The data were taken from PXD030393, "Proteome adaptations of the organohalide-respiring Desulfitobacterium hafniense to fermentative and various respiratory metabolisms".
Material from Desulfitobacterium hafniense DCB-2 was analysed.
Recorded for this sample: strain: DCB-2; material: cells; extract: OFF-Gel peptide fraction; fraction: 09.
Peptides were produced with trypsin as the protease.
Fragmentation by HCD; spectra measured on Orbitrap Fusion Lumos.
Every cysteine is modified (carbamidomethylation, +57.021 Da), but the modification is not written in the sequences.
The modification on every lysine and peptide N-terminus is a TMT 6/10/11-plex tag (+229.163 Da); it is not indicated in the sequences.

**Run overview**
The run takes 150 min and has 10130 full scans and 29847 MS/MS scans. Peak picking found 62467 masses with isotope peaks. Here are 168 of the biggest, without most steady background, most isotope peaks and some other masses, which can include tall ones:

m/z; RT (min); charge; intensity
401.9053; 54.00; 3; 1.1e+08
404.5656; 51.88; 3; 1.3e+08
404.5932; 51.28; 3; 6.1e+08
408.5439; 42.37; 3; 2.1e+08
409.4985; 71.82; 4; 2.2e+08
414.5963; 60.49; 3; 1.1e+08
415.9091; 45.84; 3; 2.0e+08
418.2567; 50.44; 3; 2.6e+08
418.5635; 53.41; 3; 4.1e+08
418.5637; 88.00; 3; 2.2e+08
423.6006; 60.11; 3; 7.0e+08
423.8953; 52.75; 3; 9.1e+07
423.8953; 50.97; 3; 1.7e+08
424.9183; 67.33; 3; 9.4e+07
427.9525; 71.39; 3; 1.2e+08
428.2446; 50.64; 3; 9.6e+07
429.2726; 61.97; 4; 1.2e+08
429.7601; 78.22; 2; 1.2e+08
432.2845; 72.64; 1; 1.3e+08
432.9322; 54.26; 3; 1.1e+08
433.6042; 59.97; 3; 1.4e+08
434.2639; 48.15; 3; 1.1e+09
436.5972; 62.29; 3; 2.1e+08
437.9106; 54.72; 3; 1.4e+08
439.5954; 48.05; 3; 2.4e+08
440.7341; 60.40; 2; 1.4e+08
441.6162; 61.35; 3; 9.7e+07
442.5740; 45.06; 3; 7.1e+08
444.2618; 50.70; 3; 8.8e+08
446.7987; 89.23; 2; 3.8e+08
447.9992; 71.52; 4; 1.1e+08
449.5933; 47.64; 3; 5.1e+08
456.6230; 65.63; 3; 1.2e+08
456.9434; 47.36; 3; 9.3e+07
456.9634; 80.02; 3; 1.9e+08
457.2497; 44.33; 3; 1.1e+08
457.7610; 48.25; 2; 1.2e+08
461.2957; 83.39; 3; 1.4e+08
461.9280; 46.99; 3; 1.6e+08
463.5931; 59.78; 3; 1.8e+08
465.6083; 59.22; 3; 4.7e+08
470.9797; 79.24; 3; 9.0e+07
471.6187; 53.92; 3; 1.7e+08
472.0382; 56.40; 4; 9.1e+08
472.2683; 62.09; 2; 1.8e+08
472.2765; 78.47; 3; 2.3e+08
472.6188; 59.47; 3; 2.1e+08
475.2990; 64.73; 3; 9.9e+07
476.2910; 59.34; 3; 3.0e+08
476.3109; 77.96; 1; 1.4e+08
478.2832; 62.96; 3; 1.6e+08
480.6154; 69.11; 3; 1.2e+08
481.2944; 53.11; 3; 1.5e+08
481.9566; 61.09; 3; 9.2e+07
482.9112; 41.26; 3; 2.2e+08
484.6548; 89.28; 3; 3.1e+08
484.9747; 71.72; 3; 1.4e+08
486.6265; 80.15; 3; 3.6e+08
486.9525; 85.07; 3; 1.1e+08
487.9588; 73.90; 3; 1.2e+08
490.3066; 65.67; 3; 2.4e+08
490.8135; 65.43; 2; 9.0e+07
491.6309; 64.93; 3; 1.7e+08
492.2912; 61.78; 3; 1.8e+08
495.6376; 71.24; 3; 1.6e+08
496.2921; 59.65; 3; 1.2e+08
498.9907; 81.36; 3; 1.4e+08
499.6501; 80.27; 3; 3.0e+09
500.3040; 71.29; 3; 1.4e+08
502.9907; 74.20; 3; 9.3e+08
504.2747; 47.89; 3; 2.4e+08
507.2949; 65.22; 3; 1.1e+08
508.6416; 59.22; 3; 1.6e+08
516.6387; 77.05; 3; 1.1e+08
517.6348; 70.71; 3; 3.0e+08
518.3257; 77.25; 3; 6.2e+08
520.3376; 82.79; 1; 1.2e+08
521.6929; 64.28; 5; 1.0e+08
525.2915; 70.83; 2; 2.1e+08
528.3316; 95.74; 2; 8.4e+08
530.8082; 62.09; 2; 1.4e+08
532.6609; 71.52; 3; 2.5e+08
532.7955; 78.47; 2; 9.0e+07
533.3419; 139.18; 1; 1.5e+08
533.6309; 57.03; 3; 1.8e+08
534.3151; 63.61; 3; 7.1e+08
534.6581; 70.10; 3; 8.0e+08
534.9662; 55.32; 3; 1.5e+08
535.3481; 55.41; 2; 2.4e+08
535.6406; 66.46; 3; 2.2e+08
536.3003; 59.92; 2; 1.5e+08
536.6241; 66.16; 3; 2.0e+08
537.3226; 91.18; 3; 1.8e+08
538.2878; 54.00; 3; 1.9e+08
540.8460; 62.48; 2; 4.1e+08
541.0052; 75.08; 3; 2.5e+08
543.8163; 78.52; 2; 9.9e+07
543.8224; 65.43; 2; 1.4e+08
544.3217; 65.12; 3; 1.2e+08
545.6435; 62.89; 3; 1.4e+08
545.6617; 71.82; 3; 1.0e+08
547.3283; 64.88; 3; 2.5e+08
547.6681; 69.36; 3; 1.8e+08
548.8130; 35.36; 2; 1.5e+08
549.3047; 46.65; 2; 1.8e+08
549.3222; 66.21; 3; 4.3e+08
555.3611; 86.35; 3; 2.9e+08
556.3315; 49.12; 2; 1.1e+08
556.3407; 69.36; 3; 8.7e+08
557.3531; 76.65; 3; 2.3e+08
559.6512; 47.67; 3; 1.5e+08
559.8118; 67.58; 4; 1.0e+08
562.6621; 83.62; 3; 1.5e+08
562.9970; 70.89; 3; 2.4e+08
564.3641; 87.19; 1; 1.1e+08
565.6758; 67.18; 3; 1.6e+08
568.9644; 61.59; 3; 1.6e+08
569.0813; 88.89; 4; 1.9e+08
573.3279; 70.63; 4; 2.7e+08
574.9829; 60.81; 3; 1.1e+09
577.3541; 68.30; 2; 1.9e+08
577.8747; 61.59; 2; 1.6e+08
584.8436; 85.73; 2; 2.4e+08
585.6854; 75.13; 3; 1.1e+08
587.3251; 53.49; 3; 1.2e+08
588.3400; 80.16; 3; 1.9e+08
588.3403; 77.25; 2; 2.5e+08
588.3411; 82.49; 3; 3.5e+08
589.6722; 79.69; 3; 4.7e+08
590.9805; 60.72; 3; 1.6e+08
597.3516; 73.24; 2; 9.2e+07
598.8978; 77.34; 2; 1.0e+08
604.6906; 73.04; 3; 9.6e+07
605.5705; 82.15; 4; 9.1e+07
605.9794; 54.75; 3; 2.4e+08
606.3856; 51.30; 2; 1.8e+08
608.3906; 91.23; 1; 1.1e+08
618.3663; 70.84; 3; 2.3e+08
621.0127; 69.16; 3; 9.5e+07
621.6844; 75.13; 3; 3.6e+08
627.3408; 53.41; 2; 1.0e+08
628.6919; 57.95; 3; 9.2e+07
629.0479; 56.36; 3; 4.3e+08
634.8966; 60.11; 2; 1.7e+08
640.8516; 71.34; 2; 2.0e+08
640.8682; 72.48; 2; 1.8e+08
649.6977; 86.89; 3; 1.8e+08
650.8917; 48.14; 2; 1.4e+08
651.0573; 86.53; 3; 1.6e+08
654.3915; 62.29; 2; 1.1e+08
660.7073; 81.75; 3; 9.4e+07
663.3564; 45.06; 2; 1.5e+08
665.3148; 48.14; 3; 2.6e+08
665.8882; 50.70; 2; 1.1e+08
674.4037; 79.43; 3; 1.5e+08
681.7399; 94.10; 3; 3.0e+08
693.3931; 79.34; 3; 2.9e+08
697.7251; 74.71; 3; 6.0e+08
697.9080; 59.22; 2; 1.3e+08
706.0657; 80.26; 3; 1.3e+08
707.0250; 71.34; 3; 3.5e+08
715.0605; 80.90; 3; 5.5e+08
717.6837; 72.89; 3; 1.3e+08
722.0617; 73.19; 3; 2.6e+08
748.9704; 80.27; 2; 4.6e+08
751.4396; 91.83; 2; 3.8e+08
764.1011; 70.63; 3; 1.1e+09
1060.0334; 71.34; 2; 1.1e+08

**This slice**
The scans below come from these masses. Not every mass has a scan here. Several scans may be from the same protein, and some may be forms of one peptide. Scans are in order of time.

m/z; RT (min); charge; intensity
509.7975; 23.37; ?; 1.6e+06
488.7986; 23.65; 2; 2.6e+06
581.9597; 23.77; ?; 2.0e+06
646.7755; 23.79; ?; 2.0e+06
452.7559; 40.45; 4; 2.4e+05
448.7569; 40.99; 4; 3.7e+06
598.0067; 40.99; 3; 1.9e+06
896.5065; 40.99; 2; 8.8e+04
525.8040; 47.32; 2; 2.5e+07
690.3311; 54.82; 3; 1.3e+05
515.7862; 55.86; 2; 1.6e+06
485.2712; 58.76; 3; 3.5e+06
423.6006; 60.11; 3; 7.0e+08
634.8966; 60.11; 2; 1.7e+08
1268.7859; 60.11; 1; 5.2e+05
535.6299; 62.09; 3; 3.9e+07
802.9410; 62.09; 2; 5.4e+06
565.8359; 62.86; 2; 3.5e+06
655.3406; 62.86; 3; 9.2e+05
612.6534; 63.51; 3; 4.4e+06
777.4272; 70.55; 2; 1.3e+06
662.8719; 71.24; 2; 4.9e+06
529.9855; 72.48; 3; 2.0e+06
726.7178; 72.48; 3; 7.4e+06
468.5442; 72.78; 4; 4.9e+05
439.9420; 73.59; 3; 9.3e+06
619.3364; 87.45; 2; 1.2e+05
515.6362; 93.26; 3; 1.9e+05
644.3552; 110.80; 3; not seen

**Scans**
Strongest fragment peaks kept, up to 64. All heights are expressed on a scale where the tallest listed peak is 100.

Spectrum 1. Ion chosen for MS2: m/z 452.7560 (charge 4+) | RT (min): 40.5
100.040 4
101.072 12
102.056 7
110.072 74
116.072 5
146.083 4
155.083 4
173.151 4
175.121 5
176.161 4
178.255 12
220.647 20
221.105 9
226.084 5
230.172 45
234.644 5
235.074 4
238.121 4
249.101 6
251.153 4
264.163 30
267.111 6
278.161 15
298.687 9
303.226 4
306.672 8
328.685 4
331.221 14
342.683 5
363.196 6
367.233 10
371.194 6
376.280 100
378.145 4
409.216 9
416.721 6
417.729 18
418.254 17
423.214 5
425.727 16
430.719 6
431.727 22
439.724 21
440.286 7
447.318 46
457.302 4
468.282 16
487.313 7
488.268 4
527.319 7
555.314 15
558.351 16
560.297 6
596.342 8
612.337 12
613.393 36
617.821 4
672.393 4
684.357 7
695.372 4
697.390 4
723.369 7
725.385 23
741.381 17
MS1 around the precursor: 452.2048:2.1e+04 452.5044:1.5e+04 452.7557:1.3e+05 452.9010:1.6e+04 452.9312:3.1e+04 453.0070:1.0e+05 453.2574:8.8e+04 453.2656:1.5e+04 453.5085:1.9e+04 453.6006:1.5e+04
Rank 1: THQEH[+15.9949]LQNQAK (0.40)
Peak annotations: [(376.280, "y_1"), (447.318, "y_2"), (331.221, "b_1"), (468.282, "b_2"), (234.644, "b_2++"), (596.342, "b_3"), (725.385, "b_4"), (363.196, "b_4++"), (439.724, "b_5++"), (560.297, "b_7++"), (558.351, "y_3-NH3"), (672.393, "y_4-NH3"), (430.719, "b_5-H2O++"), (303.226, "a_1"), (440.286, "a_2"), (697.390, "a_4"), (101.072, "Imm-Q"), (102.056, "Imm-E"), (110.072, "Imm-H"), (230.172, "intact tag")]

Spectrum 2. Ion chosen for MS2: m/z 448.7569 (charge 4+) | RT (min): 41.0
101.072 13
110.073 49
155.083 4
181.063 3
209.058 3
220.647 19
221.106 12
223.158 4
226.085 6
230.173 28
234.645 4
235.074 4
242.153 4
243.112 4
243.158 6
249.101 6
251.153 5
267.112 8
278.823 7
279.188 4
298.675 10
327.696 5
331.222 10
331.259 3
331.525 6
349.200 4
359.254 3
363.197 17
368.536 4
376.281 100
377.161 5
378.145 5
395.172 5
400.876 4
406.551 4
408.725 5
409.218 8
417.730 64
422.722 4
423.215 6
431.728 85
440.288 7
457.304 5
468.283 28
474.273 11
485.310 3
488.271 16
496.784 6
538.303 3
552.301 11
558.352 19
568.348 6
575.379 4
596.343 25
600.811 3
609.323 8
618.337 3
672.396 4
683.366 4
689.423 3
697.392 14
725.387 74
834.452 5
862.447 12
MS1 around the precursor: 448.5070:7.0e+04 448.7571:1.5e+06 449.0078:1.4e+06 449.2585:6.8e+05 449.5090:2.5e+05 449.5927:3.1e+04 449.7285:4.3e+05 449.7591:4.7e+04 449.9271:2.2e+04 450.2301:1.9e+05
Rank 1: THQEHLQNQAK (0.99)
Peak annotations: [(376.281, "y_1"), (575.379, "y_3"), (689.423, "y_4"), (331.222, "b_1"), (468.283, "b_2"), (234.645, "b_2++"), (596.343, "b_3"), (298.675, "b_3++"), (725.387, "b_4"), (363.197, "b_4++"), (862.447, "b_5"), (431.728, "b_5++"), (488.271, "b_6++"), (552.301, "b_7++"), (368.536, "b_7+++"), (609.323, "b_8++"), (406.551, "b_8+++"), (359.254, "y_1-NH3"), (558.352, "y_3-NH3"), (672.396, "y_4-NH3"), (422.722, "b_5-H2O++"), (423.215, "b_5-NH3++"), (600.811, "b_8-NH3++"), (440.288, "a_2"), (568.348, "a_3"), (697.392, "a_4"), (834.452, "a_5"), (223.158, "int. HL-CO"), (242.153, "int. LQ"), (243.112, "int. QN"), (249.101, "int. EH-H2O"), (251.153, "int. HL"), (267.112, "int. EH"), (377.161, "int. HQE-H2O"), (395.172, "int. HQE"), (101.072, "Imm-Q"), (110.073, "Imm-H"), (230.173, "intact tag")]

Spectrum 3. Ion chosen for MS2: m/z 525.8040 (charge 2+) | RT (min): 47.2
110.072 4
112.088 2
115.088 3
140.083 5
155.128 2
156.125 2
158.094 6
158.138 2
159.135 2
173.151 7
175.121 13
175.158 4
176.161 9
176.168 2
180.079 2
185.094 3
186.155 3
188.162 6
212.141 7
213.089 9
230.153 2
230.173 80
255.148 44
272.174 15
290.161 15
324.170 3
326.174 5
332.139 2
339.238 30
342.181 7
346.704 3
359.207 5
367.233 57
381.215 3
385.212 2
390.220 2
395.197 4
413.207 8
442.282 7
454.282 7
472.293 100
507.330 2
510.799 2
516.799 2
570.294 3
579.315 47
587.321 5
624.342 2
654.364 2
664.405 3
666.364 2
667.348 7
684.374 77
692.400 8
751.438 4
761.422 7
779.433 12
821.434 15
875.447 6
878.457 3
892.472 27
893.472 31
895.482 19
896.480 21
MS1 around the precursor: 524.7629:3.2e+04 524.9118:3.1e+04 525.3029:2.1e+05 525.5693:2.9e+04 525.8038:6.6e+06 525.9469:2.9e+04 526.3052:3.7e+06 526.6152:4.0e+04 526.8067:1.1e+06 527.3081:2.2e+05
Rank 1: HPDLSPR (0.99)
Peak annotations: [(175.121, "y_1"), (272.174, "y_2"), (359.207, "y_3"), (472.293, "y_4"), (587.321, "y_5"), (684.374, "y_6"), (367.233, "b_1"), (579.315, "b_3"), (692.400, "b_4"), (346.704, "b_4++"), (779.433, "b_5"), (390.220, "b_5++"), (158.094, "y_1-NH3"), (255.148, "y_2-NH3"), (342.181, "y_3-NH3"), (454.282, "y_4-H2O"), (570.294, "y_5-NH3"), (666.364, "y_6-H2O"), (667.348, "y_6-NH3"), (761.422, "b_5-H2O"), (381.215, "b_5-H2O++"), (339.238, "a_1"), (664.405, "a_4"), (751.438, "a_5"), (516.799, "p-H2O++"), (185.094, "int. SP"), (213.089, "int. PD"), (326.174, "int. PDL"), (413.207, "int. PDLS"), (110.072, "Imm-H"), (112.088, "Imm-R-NH3"), (230.173, "intact tag")]

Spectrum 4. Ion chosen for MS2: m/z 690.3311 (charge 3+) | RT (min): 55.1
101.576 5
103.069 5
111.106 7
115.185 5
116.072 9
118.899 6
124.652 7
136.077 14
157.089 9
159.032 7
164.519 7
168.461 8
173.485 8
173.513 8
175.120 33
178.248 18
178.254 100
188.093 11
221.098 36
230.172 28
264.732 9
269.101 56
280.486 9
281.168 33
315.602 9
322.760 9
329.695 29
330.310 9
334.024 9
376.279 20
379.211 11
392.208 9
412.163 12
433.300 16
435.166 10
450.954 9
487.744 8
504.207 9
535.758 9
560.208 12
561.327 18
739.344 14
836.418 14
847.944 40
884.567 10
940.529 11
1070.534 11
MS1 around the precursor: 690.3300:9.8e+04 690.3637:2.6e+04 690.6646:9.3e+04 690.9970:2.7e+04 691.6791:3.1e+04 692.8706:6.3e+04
Rank 1: no reliable match

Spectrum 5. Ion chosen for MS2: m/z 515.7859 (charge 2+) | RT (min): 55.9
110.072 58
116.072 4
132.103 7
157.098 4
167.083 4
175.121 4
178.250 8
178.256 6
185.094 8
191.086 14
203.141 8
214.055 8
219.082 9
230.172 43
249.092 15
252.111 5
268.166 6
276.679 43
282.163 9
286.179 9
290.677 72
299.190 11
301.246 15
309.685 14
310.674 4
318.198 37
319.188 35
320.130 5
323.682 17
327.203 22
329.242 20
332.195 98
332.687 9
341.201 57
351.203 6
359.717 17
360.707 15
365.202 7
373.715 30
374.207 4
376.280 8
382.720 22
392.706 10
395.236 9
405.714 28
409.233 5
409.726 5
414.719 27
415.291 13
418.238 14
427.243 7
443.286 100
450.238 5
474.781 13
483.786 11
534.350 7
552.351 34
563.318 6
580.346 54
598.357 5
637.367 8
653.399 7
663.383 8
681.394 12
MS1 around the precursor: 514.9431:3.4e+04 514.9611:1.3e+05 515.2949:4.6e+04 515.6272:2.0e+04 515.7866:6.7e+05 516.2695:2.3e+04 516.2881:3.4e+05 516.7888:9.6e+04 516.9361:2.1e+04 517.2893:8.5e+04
Rank 1: VNHTM[+15.9949]AL (0.99)
Peak annotations: [(132.103, "y_1"), (203.141, "y_2"), (329.242, "b_1"), (443.286, "b_2"), (580.346, "b_3"), (681.394, "b_4"), (341.201, "b_4++"), (414.719, "b_5++"), (450.238, "b_6++"), (286.179, "y_3-CH4SO"), (563.318, "b_3-NH3"), (663.383, "b_4-H2O"), (332.195, "b_4-H2O++"), (332.687, "b_4-NH3++"), (405.714, "b_5-H2O++"), (301.246, "a_1"), (415.291, "a_2"), (552.351, "a_3"), (653.399, "a_4"), (483.786, "p-CH4SO++"), (191.086, "int. M[+15.9949]A-CO"), (219.082, "int. M[+15.9949]A"), (249.092, "int. TM[+15.9949]"), (252.111, "int. NH"), (320.130, "int. TM[+15.9949]A"), (110.072, "Imm-H"), (230.172, "intact tag")]

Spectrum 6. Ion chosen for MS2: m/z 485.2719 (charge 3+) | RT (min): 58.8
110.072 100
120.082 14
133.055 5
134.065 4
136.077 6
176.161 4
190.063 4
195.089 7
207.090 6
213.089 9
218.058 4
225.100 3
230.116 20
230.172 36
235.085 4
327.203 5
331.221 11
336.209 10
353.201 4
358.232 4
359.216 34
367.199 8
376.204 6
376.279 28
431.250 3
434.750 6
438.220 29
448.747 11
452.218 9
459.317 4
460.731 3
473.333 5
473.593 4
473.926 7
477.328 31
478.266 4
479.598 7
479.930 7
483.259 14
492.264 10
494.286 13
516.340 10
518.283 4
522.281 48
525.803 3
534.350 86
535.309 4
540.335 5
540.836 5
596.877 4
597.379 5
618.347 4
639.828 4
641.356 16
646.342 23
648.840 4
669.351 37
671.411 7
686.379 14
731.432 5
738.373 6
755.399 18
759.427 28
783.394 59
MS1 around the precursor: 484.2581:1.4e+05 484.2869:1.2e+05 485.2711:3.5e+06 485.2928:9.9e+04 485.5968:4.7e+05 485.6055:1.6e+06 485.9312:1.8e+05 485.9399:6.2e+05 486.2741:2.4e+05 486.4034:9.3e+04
Rank 1: EYFNHGTK (0.99)
Peak annotations: [(376.279, "y_1"), (477.328, "y_2"), (534.350, "y_3"), (671.411, "y_4"), (336.209, "y_4++"), (359.216, "b_1"), (522.281, "b_2"), (669.351, "b_3"), (783.394, "b_4"), (460.731, "b_5++"), (459.317, "y_2-H2O"), (516.340, "y_3-H2O"), (327.203, "y_4-H2O++"), (452.218, "b_5-NH3++"), (331.221, "a_1"), (494.286, "a_2"), (641.356, "a_3"), (755.399, "a_4"), (479.598, "p-NH3+++"), (195.089, "int. HG"), (110.072, "Imm-H"), (120.082, "Imm-F"), (136.077, "Imm-Y"), (230.172, "intact tag"), (479.930, "p-NH3+++ iso1")]

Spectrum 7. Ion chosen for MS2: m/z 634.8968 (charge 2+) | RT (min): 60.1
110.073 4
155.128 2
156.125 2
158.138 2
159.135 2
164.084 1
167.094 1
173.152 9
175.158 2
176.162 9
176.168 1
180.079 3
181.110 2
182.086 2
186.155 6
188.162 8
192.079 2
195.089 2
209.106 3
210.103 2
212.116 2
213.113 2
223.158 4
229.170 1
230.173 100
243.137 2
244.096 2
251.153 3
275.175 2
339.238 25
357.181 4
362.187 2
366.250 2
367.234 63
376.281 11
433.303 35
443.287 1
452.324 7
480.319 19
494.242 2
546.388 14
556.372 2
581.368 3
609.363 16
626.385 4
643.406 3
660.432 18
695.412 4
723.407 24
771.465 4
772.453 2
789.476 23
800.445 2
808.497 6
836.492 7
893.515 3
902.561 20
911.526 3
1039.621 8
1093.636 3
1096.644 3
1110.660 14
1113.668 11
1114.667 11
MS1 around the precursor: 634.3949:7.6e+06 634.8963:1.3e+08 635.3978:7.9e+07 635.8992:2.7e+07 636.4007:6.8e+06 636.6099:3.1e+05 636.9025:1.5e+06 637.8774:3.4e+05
Rank 1: HIENIGK (0.99)
Peak annotations: [(376.281, "y_1"), (433.303, "y_2"), (546.388, "y_3"), (660.432, "y_4"), (789.476, "y_5"), (902.561, "y_6"), (367.234, "b_1"), (480.319, "b_2"), (609.363, "b_3"), (723.407, "b_4"), (836.492, "b_5"), (893.515, "b_6"), (643.406, "y_4-NH3"), (771.465, "y_5-H2O"), (772.453, "y_5-NH3"), (339.238, "a_1"), (452.324, "a_2"), (581.368, "a_3"), (695.412, "a_4"), (808.497, "a_5"), (626.385, "p-NH3++"), (243.137, "int. IE"), (244.096, "int. EN"), (357.181, "int. IEN"), (110.073, "Imm-H"), (230.173, "intact tag")]

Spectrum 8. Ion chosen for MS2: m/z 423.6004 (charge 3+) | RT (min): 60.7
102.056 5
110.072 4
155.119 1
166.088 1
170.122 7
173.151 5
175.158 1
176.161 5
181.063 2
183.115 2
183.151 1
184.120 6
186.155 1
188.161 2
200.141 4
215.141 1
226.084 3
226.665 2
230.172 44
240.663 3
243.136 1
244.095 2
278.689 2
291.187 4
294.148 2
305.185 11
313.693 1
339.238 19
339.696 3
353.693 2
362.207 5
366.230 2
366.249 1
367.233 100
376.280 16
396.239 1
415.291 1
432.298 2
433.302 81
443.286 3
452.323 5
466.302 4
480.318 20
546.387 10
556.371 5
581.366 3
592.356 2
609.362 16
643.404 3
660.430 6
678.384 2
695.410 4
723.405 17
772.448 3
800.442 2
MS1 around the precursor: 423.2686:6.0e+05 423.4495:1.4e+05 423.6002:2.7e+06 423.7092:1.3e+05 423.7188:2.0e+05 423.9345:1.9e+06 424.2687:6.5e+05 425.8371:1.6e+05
Same neutral mass as scan 7, in a different charge state. Shared peaks include that scan's b_1, b_2, b_3, b_4, y_1, y_2, y_3 and y_4.
Rank 1: HIENIGK (0.99)
Peak annotations: [(376.280, "y_1"), (433.302, "y_2"), (546.387, "y_3"), (660.430, "y_4"), (367.233, "b_1"), (184.120, "b_1++"), (480.318, "b_2"), (240.663, "b_2++"), (609.362, "b_3"), (305.185, "b_3++"), (723.405, "b_4"), (362.207, "b_4++"), (415.291, "y_2-H2O"), (643.404, "y_4-NH3"), (772.448, "y_5-NH3"), (353.693, "b_4-NH3++"), (339.238, "a_1"), (452.323, "a_2"), (581.366, "a_3"), (695.410, "a_4"), (215.141, "int. IE-CO"), (226.084, "int. EN-H2O"), (243.136, "int. IE"), (244.095, "int. EN"), (102.056, "Imm-E"), (110.072, "Imm-H"), (230.172, "intact tag")]

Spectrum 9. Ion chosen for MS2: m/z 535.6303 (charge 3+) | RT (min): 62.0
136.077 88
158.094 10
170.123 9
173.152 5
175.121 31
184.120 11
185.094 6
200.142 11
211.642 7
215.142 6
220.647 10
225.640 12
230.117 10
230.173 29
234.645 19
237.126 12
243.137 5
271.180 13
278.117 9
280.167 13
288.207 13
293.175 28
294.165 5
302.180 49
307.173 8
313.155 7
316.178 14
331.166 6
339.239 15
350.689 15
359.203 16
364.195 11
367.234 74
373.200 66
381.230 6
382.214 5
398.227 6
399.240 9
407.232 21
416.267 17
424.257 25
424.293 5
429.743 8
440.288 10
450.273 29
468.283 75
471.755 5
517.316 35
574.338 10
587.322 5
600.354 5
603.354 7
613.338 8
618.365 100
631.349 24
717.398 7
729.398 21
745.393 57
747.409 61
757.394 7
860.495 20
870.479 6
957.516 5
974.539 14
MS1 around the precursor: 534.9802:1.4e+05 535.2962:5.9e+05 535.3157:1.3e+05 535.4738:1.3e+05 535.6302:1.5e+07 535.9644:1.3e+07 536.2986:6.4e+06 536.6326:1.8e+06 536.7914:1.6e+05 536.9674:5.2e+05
Rank 1: HTYNLETTQIR (0.99)
Peak annotations: [(175.121, "y_1"), (288.207, "y_2"), (416.267, "y_3"), (517.316, "y_4"), (618.365, "y_5"), (747.409, "y_6"), (860.495, "y_7"), (974.539, "y_8"), (367.234, "b_1"), (184.120, "b_1++"), (468.283, "b_2"), (234.645, "b_2++"), (631.349, "b_3"), (316.178, "b_3++"), (745.393, "b_4"), (373.200, "b_4++"), (429.743, "b_5++"), (158.094, "y_1-NH3"), (271.180, "y_2-NH3"), (399.240, "y_3-NH3"), (600.354, "y_5-H2O"), (729.398, "y_6-H2O"), (957.516, "y_8-NH3"), (450.273, "b_2-H2O"), (225.640, "b_2-H2O++"), (613.338, "b_3-H2O"), (307.173, "b_3-H2O++"), (364.195, "b_4-H2O++"), (339.239, "a_1"), (440.288, "a_2"), (603.354, "a_3"), (717.398, "a_4"), (215.142, "int. LE-CO"), (230.117, "int. TQ"), (243.137, "int. LE"), (278.117, "int. YN"), (313.155, "int. TTQ-H2O"), (331.166, "int. TTQ"), (136.077, "Imm-Y"), (230.173, "intact tag")]

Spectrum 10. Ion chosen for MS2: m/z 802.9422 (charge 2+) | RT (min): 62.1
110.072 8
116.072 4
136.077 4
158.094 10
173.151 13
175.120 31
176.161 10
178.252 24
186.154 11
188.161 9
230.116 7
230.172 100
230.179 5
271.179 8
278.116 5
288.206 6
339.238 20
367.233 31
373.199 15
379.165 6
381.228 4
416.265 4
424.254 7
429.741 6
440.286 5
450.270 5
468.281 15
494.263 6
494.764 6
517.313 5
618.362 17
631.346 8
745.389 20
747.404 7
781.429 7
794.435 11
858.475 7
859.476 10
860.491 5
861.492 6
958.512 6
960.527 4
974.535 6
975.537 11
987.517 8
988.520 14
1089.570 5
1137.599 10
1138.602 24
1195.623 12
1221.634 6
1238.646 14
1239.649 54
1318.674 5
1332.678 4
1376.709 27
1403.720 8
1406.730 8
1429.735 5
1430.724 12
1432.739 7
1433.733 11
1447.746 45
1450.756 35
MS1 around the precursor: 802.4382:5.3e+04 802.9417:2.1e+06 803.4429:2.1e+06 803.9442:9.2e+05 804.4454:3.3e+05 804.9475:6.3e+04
Same neutral mass as scan 9, in a different charge state and at about the same time. Shared peaks include that scan's y_1, y_2, y_3, y_4, y_5, y_6, y_7 and y_8.
Rank 1: HTYNLETTQIR (0.99)
Peak annotations: [(175.120, "y_1"), (288.206, "y_2"), (416.265, "y_3"), (517.313, "y_4"), (618.362, "y_5"), (747.404, "y_6"), (860.491, "y_7"), (974.535, "y_8"), (1137.599, "y_9"), (1238.646, "y_10"), (367.233, "b_1"), (468.281, "b_2"), (631.346, "b_3"), (745.389, "b_4"), (858.475, "b_5"), (429.741, "b_5++"), (987.517, "b_6"), (494.263, "b_6++"), (158.094, "y_1-NH3"), (271.179, "y_2-NH3"), (450.270, "b_2-H2O"), (339.238, "a_1"), (440.286, "a_2"), (379.165, "int. TYN"), (110.072, "Imm-H"), (136.077, "Imm-Y"), (230.172, "intact tag"), (494.764, "b_6++ iso1")]

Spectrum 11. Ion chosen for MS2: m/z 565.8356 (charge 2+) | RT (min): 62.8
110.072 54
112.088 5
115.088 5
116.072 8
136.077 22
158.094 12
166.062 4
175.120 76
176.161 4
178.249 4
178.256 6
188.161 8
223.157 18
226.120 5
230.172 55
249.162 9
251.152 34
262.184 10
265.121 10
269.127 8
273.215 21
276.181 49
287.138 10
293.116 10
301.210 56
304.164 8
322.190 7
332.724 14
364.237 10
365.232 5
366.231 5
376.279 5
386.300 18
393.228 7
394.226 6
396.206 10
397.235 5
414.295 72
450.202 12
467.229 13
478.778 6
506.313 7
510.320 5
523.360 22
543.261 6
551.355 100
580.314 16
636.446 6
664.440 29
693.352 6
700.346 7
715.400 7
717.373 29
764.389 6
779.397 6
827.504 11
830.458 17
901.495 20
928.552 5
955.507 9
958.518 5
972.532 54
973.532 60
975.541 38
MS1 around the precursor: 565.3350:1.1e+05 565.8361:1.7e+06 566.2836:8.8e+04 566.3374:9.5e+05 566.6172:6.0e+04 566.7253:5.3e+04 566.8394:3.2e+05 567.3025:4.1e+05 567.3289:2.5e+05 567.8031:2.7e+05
Rank 1: AIHLYER (0.99)
Peak annotations: [(175.120, "y_1"), (304.164, "y_2"), (467.229, "y_3"), (580.314, "y_4"), (717.373, "y_5"), (830.458, "y_6"), (301.210, "b_1"), (414.295, "b_2"), (551.355, "b_3"), (664.440, "b_4"), (332.724, "b_4++"), (827.504, "b_5"), (478.778, "b_6++"), (158.094, "y_1-NH3"), (287.138, "y_2-NH3"), (450.202, "y_3-NH3"), (700.346, "y_5-NH3"), (273.215, "a_1"), (386.300, "a_2"), (523.360, "a_3"), (636.446, "a_4"), (223.157, "int. IH-CO"), (251.152, "int. IH"), (265.121, "int. YE-CO"), (293.116, "int. YE"), (364.237, "int. IHL"), (543.261, "int. HLYE"), (110.072, "Imm-H"), (112.088, "Imm-R-NH3"), (136.077, "Imm-Y"), (230.172, "intact tag")]

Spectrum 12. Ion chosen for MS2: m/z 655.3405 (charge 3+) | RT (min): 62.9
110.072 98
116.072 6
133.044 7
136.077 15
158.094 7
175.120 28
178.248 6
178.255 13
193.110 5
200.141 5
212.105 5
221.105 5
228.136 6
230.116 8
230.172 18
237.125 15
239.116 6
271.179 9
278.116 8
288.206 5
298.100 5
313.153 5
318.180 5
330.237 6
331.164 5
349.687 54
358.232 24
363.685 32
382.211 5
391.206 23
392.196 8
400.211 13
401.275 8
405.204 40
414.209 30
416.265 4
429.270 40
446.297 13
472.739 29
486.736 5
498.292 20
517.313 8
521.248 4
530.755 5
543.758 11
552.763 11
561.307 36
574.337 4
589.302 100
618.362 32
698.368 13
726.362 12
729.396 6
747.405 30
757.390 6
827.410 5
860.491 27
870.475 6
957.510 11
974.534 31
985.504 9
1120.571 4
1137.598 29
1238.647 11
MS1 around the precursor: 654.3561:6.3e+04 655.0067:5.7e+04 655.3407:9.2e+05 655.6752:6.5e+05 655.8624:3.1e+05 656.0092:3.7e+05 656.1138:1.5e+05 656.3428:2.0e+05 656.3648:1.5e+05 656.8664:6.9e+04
Relative to scan 10, the neutral mass is about 359.13 Da heavier. Shared peaks include that scan's y_3, y_4, y_5, y_6, y_7, y_8, y_9 and y_10. Moved by the same mass: that scan's b_1 to 726.362 (b_4 here), b_2 to 827.410 (b_5 here).
Rank 1: QACHTYNLETTQIR (0.99)
Peak annotations: [(175.120, "y_1"), (288.206, "y_2"), (416.265, "y_3"), (517.313, "y_4"), (618.362, "y_5"), (747.405, "y_6"), (860.491, "y_7"), (974.534, "y_8"), (1137.598, "y_9"), (1238.647, "y_10"), (358.232, "b_1"), (429.270, "b_2"), (589.302, "b_3"), (726.362, "b_4"), (363.685, "b_4++"), (827.410, "b_5"), (414.209, "b_5++"), (552.763, "b_7++"), (158.094, "y_1-NH3"), (271.179, "y_2-NH3"), (729.396, "y_6-H2O"), (957.510, "y_8-NH3"), (1120.571, "y_9-NH3"), (405.204, "b_5-H2O++"), (486.736, "b_6-H2O++"), (543.758, "b_7-H2O++"), (330.237, "a_1"), (401.275, "a_2"), (561.307, "a_3"), (698.368, "a_4"), (200.141, "int. NL-CO"), (212.105, "int. TQ-H2O"), (221.105, "int. HT-H2O"), (228.136, "int. NL"), (230.116, "int. TQ"), (239.116, "int. HT"), (278.116, "int. YN"), (298.100, "int. CH"), (313.153, "int. TTQ-H2O"), (331.164, "int. TTQ"), (110.072, "Imm-H"), (133.044, "Imm-C(cam)"), (136.077, "Imm-Y"), (230.172, "intact tag")]

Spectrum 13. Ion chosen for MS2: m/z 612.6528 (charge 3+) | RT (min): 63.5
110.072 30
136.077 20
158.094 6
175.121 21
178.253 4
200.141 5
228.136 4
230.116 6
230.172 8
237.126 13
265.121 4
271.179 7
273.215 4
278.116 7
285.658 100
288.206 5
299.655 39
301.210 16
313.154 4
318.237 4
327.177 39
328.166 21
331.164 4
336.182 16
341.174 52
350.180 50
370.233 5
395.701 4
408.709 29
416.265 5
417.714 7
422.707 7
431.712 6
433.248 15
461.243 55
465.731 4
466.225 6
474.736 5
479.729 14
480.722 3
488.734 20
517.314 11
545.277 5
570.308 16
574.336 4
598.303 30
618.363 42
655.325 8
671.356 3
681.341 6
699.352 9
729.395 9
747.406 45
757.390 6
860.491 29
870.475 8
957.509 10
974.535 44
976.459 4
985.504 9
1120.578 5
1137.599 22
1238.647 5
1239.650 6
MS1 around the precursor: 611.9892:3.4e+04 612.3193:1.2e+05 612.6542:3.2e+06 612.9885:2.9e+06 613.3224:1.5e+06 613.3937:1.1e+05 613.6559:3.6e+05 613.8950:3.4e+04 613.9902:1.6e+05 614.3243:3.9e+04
Against scan 12, the neutral mass is about 128.06 Da lighter. Recurring here: that scan's y_3, y_4, y_5, y_6, y_7, y_8, y_9 and y_10. Moved by the same mass, divided by the ion's charge: that scan's b_2 to 301.210 (b_1 here), b_3 to 461.243 (b_2 here), b_4 to 598.303 (b_3 here), b_4++ to 299.655 (b_3++ here), b_5 to 699.352 (b_4 here).
Rank 1: ACHTYNLETTQIR (0.99)
Peak annotations: [(175.121, "y_1"), (288.206, "y_2"), (416.265, "y_3"), (517.314, "y_4"), (618.363, "y_5"), (747.406, "y_6"), (860.491, "y_7"), (974.535, "y_8"), (1137.599, "y_9"), (1238.647, "y_10"), (301.210, "b_1"), (461.243, "b_2"), (598.303, "b_3"), (299.655, "b_3++"), (699.352, "b_4"), (350.180, "b_4++"), (431.712, "b_5++"), (976.459, "b_6"), (488.734, "b_6++"), (545.277, "b_7++"), (158.094, "y_1-NH3"), (271.179, "y_2-NH3"), (729.395, "y_6-H2O"), (957.509, "y_8-NH3"), (1120.578, "y_9-NH3"), (681.341, "b_4-H2O"), (341.174, "b_4-H2O++"), (422.707, "b_5-H2O++"), (479.729, "b_6-H2O++"), (273.215, "a_1"), (433.248, "a_2"), (570.308, "a_3"), (671.356, "a_4"), (200.141, "int. NL-CO"), (228.136, "int. NL"), (230.116, "int. TQ"), (237.126, "int. TY-CO"), (265.121, "int. TY"), (278.116, "int. YN"), (313.154, "int. TTQ-H2O"), (331.164, "int. TTQ"), (110.072, "Imm-H"), (136.077, "Imm-Y"), (230.172, "intact tag"), (1239.650, "y_10 iso1")]

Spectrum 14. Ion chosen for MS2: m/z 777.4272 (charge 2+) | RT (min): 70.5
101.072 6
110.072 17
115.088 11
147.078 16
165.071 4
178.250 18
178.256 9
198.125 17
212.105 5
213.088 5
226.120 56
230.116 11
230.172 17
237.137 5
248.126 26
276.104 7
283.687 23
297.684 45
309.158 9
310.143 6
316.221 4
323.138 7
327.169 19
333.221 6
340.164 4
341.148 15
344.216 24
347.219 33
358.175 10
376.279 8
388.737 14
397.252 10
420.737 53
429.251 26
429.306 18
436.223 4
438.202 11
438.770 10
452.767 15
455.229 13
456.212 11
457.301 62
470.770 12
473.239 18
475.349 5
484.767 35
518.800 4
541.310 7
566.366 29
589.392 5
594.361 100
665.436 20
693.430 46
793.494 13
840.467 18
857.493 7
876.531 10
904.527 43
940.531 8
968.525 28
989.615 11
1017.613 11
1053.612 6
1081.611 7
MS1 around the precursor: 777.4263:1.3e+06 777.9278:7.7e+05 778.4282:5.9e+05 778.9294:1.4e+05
Rank 1: NLHVM[+15.9949]QLPQTQ (0.99)
Peak annotations: [(147.078, "y_1"), (248.126, "y_2"), (473.239, "y_4"), (344.216, "b_1"), (457.301, "b_2"), (594.361, "b_3"), (693.430, "b_4"), (840.467, "b_5"), (420.737, "b_5++"), (968.525, "b_6"), (484.767, "b_6++"), (1081.611, "b_7"), (541.310, "b_7++"), (230.116, "y_2-H2O"), (358.175, "y_3-H2O"), (455.229, "y_4-H2O"), (456.212, "y_4-NH3"), (904.527, "b_6-CH4SO"), (1017.613, "b_7-CH4SO"), (316.221, "a_1"), (429.306, "a_2"), (566.366, "a_3"), (665.436, "a_4"), (940.531, "a_6"), (1053.612, "a_7"), (198.125, "int. PQ-CO"), (226.120, "int. PQ"), (237.137, "int. HV"), (276.104, "int. M[+15.9949]Q"), (309.158, "int. PQT-H2O"), (327.169, "int. PQT"), (101.072, "Imm-Q"), (110.072, "Imm-H"), (230.172, "intact tag")]

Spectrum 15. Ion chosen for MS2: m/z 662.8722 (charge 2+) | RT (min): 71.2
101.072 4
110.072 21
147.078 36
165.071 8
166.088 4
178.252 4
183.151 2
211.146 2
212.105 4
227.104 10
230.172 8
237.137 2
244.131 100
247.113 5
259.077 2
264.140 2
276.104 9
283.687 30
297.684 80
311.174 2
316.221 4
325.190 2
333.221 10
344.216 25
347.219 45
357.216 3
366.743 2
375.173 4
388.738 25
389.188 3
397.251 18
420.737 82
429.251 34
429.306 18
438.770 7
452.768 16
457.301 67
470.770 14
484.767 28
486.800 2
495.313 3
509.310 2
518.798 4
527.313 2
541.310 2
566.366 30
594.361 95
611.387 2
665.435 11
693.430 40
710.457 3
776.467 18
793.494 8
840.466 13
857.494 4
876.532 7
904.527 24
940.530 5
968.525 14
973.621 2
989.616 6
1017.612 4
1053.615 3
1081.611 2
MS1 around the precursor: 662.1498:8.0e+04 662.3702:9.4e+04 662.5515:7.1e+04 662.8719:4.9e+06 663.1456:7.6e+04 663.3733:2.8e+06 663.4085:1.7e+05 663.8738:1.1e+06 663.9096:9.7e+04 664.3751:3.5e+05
Against scan 14, the neutral mass is about 229.11 Da lighter. Recurring here: scan 14's b_4, b_5, b_5++, b_6, b_6++, b_7, b_7++ and y_1. Moved by the same mass: that scan's y_4 to 244.131 (y_2 here).
Rank 1: NLHVM[+15.9949]QLPQ (0.99)
Peak annotations: [(147.078, "y_1"), (244.131, "y_2"), (357.216, "y_3"), (344.216, "b_1"), (457.301, "b_2"), (594.361, "b_3"), (693.430, "b_4"), (347.219, "b_4++"), (840.466, "b_5"), (420.737, "b_5++"), (968.525, "b_6"), (484.767, "b_6++"), (1081.611, "b_7"), (541.310, "b_7++"), (227.104, "y_2-NH3"), (776.467, "b_5-CH4SO"), (904.527, "b_6-CH4SO"), (1017.612, "b_7-CH4SO"), (316.221, "a_1"), (429.306, "a_2"), (566.366, "a_3"), (665.435, "a_4"), (940.530, "a_6"), (1053.615, "a_7"), (183.151, "int. LP-CO"), (211.146, "int. LP"), (237.137, "int. HV"), (247.113, "int. VM[+15.9949]"), (276.104, "int. M[+15.9949]Q"), (375.173, "int. VM[+15.9949]Q"), (389.188, "int. M[+15.9949]QL"), (101.072, "Imm-Q"), (110.072, "Imm-H"), (230.172, "intact tag")]

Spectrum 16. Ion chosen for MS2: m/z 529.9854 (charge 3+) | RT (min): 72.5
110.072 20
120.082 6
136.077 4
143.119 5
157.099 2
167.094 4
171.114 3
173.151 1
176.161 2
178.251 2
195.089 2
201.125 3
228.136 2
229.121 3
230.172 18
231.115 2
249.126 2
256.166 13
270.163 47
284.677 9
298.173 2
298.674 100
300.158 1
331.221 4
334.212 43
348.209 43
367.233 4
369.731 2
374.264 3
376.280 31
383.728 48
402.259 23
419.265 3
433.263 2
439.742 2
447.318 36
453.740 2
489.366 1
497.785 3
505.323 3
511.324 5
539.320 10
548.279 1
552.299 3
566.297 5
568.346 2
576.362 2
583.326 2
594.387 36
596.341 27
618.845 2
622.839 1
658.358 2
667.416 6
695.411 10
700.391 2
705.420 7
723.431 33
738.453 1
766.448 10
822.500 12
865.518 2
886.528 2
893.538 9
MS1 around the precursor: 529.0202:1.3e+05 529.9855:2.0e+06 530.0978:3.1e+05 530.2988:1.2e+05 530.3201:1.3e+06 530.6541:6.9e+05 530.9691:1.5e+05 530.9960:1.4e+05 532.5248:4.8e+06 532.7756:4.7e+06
Rank 1: TAHGVAVEFAK (0.99)
Peak annotations: [(376.280, "y_1"), (447.318, "y_2"), (594.387, "y_3"), (723.431, "y_4"), (822.500, "y_5"), (893.538, "y_6"), (331.221, "b_1"), (402.259, "b_2"), (539.320, "b_3"), (270.163, "b_3++"), (596.341, "b_4"), (298.674, "b_4++"), (695.411, "b_5"), (348.209, "b_5++"), (766.448, "b_6"), (383.728, "b_6++"), (865.518, "b_7"), (433.263, "b_7++"), (497.785, "b_8++"), (705.420, "y_4-H2O"), (374.264, "a_2"), (511.324, "a_3"), (568.346, "a_4"), (667.416, "a_5"), (738.453, "a_6"), (143.119, "int. VA-CO"), (157.099, "int. GV"), (167.094, "int. HG-CO"), (171.114, "int. VA"), (195.089, "int. HG"), (201.125, "int. VE-CO"), (228.136, "int. GVA"), (229.121, "int. VE"), (300.158, "int. AVE"), (110.072, "Imm-H"), (120.082, "Imm-F"), (230.172, "intact tag")]

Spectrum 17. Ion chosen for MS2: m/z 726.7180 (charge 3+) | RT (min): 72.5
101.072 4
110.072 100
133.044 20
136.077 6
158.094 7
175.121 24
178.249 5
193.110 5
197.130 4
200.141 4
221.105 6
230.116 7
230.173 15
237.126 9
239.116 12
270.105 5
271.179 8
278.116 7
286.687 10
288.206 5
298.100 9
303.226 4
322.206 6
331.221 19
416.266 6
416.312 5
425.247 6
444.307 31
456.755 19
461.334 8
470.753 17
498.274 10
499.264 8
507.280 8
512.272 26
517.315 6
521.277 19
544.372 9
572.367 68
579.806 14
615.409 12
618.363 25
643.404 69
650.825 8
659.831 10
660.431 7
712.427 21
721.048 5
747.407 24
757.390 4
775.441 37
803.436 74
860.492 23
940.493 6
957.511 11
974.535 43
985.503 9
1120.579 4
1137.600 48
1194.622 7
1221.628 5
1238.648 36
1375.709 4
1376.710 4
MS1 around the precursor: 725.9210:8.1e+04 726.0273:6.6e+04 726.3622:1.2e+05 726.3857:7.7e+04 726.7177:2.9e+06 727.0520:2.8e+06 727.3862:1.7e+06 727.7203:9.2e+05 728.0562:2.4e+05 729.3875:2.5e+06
Relative to scan 12, the neutral mass is about 214.13 Da heavier. Recurring here: scan 12's y_3, y_4, y_5, y_6, y_7, y_8, y_9 and y_10. Shifted by that mass, divided by the ion's charge: that scan's b_1 to 572.367 (b_3 here), b_2 to 643.404 (b_4 here), b_3 to 803.436 (b_5 here), b_4 to 940.493 (b_6 here), b_4++ to 470.753 (b_6++ here).
Rank 1: TLQACHTYNLETTQIR (0.99)
Peak annotations: [(175.121, "y_1"), (288.206, "y_2"), (416.266, "y_3"), (517.315, "y_4"), (618.363, "y_5"), (747.407, "y_6"), (860.492, "y_7"), (974.535, "y_8"), (1137.600, "y_9"), (1238.648, "y_10"), (1375.709, "y_11"), (331.221, "b_1"), (444.307, "b_2"), (572.367, "b_3"), (643.404, "b_4"), (803.436, "b_5"), (940.493, "b_6"), (470.753, "b_6++"), (521.277, "b_7++"), (659.831, "b_9++"), (158.094, "y_1-NH3"), (271.179, "y_2-NH3"), (957.511, "y_8-NH3"), (1120.579, "y_9-NH3"), (1221.628, "y_10-NH3"), (512.272, "b_7-H2O++"), (650.825, "b_9-H2O++"), (303.226, "a_1"), (416.312, "a_2"), (544.372, "a_3"), (615.409, "a_4"), (775.441, "a_5"), (721.048, "p-NH3+++"), (221.105, "int. HT-H2O"), (230.116, "int. TQ"), (239.116, "int. HT"), (270.105, "int. CH-CO"), (278.116, "int. YN"), (298.100, "int. CH"), (101.072, "Imm-Q"), (110.072, "Imm-H"), (133.044, "Imm-C(cam)"), (136.077, "Imm-Y"), (230.173, "intact tag"), (1376.710, "y_11 iso1")]

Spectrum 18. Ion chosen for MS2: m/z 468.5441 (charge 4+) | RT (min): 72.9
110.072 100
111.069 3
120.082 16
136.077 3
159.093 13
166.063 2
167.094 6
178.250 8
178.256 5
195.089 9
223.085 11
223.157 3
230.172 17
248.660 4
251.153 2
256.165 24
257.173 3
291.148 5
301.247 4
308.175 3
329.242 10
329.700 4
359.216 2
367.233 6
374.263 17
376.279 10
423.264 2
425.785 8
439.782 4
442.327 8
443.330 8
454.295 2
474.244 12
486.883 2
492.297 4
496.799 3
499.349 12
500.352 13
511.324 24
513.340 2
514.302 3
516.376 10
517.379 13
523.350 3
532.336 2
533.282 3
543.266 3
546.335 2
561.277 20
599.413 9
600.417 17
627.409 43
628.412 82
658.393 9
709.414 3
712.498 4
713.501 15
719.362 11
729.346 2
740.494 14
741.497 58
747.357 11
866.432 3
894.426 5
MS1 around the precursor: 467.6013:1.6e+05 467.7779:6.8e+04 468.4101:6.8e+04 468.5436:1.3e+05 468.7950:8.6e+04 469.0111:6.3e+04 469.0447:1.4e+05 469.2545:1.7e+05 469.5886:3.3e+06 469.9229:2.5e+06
Rank 1: EKEFVIGPHK (0.98)
Peak annotations: [(376.279, "y_1"), (513.340, "y_2"), (257.173, "y_2++"), (359.216, "b_1"), (423.264, "b_3++"), (496.799, "b_4++"), (546.335, "b_5++"), (248.660, "y_2-NH3++"), (110.072, "Imm-H"), (120.082, "Imm-F"), (230.172, "intact tag")]

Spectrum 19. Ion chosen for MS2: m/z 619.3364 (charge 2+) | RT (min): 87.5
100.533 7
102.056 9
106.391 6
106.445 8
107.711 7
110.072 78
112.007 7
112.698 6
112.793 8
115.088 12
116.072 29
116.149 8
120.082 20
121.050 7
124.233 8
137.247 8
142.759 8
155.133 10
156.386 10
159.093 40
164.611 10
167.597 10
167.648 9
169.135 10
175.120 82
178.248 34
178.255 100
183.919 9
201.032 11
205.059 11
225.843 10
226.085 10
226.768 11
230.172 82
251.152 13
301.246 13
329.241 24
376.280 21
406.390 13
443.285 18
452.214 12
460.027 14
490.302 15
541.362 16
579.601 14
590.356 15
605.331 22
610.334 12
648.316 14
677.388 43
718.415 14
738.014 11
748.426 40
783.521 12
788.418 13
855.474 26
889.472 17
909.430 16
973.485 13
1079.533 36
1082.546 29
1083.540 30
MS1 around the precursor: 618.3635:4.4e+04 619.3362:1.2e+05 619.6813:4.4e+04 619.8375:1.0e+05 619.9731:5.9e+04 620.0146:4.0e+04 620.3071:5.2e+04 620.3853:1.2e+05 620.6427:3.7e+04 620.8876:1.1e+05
Rank 1: VNFSAWER (0.98)
Peak annotations: [(175.120, "y_1"), (648.316, "y_5"), (909.430, "y_7"), (329.241, "b_1"), (443.285, "b_2"), (590.356, "b_3"), (677.388, "b_4"), (748.426, "b_5"), (301.246, "a_1"), (610.334, "p-H2O++"), (102.056, "Imm-E"), (120.082, "Imm-F"), (159.093, "Imm-W"), (230.172, "intact tag")]

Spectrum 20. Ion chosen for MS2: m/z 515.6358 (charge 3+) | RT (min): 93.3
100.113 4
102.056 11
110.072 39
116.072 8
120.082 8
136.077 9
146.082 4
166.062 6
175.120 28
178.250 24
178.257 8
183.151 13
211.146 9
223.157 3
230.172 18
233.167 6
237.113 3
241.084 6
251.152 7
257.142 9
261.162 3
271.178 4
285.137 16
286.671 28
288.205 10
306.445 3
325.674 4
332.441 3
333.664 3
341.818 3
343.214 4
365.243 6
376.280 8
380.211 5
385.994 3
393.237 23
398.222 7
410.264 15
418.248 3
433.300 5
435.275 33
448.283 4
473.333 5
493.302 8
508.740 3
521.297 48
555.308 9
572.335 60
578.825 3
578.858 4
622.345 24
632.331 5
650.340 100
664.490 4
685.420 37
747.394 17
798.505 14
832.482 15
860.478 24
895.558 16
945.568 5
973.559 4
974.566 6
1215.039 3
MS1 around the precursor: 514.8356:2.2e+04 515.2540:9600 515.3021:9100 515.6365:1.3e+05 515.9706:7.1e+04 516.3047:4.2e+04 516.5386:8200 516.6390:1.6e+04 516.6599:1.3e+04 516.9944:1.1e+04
Rank 1: YQEPLIHFLR (0.99)
Peak annotations: [(175.120, "y_1"), (288.205, "y_2"), (435.275, "y_3"), (572.335, "y_4"), (286.671, "y_4++"), (685.420, "y_5"), (343.214, "y_5++"), (798.505, "y_6"), (895.558, "y_7"), (448.283, "y_7++"), (393.237, "b_1"), (521.297, "b_2"), (650.340, "b_3"), (747.394, "b_4"), (860.478, "b_5"), (973.559, "b_6"), (271.178, "y_2-NH3"), (418.248, "y_3-NH3"), (555.308, "y_4-NH3"), (632.331, "b_3-H2O"), (365.243, "a_1"), (493.302, "a_2"), (622.345, "a_3"), (832.482, "a_5"), (945.568, "a_6"), (183.151, "int. PL-CO"), (211.146, "int. PL"), (223.157, "int. IH-CO"), (233.167, "int. FL-CO"), (251.152, "int. IH"), (257.142, "int. HF-CO"), (261.162, "int. FL"), (285.137, "int. HF"), (398.222, "int. IHF"), (102.056, "Imm-E"), (110.072, "Imm-H"), (120.082, "Imm-F"), (136.077, "Imm-Y"), (230.172, "intact tag")]

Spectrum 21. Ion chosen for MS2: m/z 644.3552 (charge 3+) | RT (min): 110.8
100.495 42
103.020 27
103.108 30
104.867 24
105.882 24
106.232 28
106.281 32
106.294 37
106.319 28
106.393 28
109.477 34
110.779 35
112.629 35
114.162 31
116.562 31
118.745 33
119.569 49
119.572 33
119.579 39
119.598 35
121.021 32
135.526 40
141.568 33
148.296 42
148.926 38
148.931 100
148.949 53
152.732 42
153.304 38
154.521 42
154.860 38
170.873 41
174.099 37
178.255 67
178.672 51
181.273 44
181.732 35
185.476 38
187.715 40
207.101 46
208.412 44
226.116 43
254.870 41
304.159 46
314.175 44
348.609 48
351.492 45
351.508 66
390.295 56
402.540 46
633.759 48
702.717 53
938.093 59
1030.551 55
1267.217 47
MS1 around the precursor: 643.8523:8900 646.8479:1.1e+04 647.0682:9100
Rank 1: unidentified

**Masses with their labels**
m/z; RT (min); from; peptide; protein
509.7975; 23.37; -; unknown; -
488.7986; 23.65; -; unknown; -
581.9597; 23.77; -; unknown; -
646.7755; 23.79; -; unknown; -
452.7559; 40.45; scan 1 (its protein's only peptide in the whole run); THQEH[+15.9949]LQNQAK (only a guess); mltG, if the peptide is right (rests on one peptide)
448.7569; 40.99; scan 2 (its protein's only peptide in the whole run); THQEHLQNQAK; mltG (rests on one peptide)
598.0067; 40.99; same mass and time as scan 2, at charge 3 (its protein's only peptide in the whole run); THQEHLQNQAK; mltG (rests on one peptide)
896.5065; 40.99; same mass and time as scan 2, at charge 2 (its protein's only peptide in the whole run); THQEHLQNQAK; mltG (rests on one peptide)
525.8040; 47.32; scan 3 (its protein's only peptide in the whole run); HPDLSPR; Formylmethanofuran dehydrogenase subunit E region (B8FYU2) (rests on one peptide)
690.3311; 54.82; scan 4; unknown; -
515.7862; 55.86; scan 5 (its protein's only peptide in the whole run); VNHTM[+15.9949]AL; C_GCAxxG_C_C family protein (B8G142) (rests on one peptide)
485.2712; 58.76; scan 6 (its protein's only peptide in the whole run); EYFNHGTK; Molydopterin dinucleotide-binding region (B8FZ28) (rests on one peptide)
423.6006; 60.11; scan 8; HIENIGK; fhs1
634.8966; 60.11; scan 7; HIENIGK; fhs1
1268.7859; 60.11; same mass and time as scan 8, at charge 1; HIENIGK; fhs1
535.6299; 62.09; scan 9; HTYNLETTQIR; 2-hydroxyglutaryl-CoA dehydratase D-component (B8FSD9)
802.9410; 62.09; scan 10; HTYNLETTQIR; 2-hydroxyglutaryl-CoA dehydratase D-component (B8FSD9)
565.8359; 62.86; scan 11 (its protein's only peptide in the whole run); AIHLYER; GCN5-related N-acetyltransferase (B8G2B5) (rests on one peptide)
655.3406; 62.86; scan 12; QACHTYNLETTQIR; 2-hydroxyglutaryl-CoA dehydratase D-component (B8FSD9)
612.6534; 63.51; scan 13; ACHTYNLETTQIR; 2-hydroxyglutaryl-CoA dehydratase D-component (B8FSD9)
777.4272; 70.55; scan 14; NLHVM[+15.9949]QLPQTQ; 2-hydroxyglutaryl-CoA dehydratase D-component (B8FSD9)
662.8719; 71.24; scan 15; NLHVM[+15.9949]QLPQ; 2-hydroxyglutaryl-CoA dehydratase D-component (B8FSD9)
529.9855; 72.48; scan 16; TAHGVAVEFAK; Uncharacterized protein (B8FVM0)
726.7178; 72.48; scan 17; TLQACHTYNLETTQIR; 2-hydroxyglutaryl-CoA dehydratase D-component (B8FSD9)
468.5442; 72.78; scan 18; EKEFVIGPHK; Uncharacterized protein (B8FVM0)
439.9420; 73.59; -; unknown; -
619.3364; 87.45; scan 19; VNFSAWER; fhs1
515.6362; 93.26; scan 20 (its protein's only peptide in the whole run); YQEPLIHFLR; RNA polymerase, sigma-24 subunit, ECF subfamily (B8FW34) (rests on one peptide)
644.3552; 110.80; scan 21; unknown; -

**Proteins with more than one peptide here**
- Scans 7, 8 and 19: 2 peptides of Formate--tetrahydrofolate ligase 1 (fhs1, Q251P8). These scans cover residues 40-47 and 363-369 of its 556 residues.
- Scans 9, 10, 12, 13, 14, 15 and 17: 6 peptides of 2-hydroxyglutaryl-CoA dehydratase D-component (Dhaf_3912, B8FSD9). These scans cover residues 122-132 and 332-347 of its 384 residues.
- Scans 16 and 18: 2 peptides of Uncharacterized protein (Dhaf_4417, B8FVM0). These scans cover residues 254-264 and 344-353 of its 428 residues.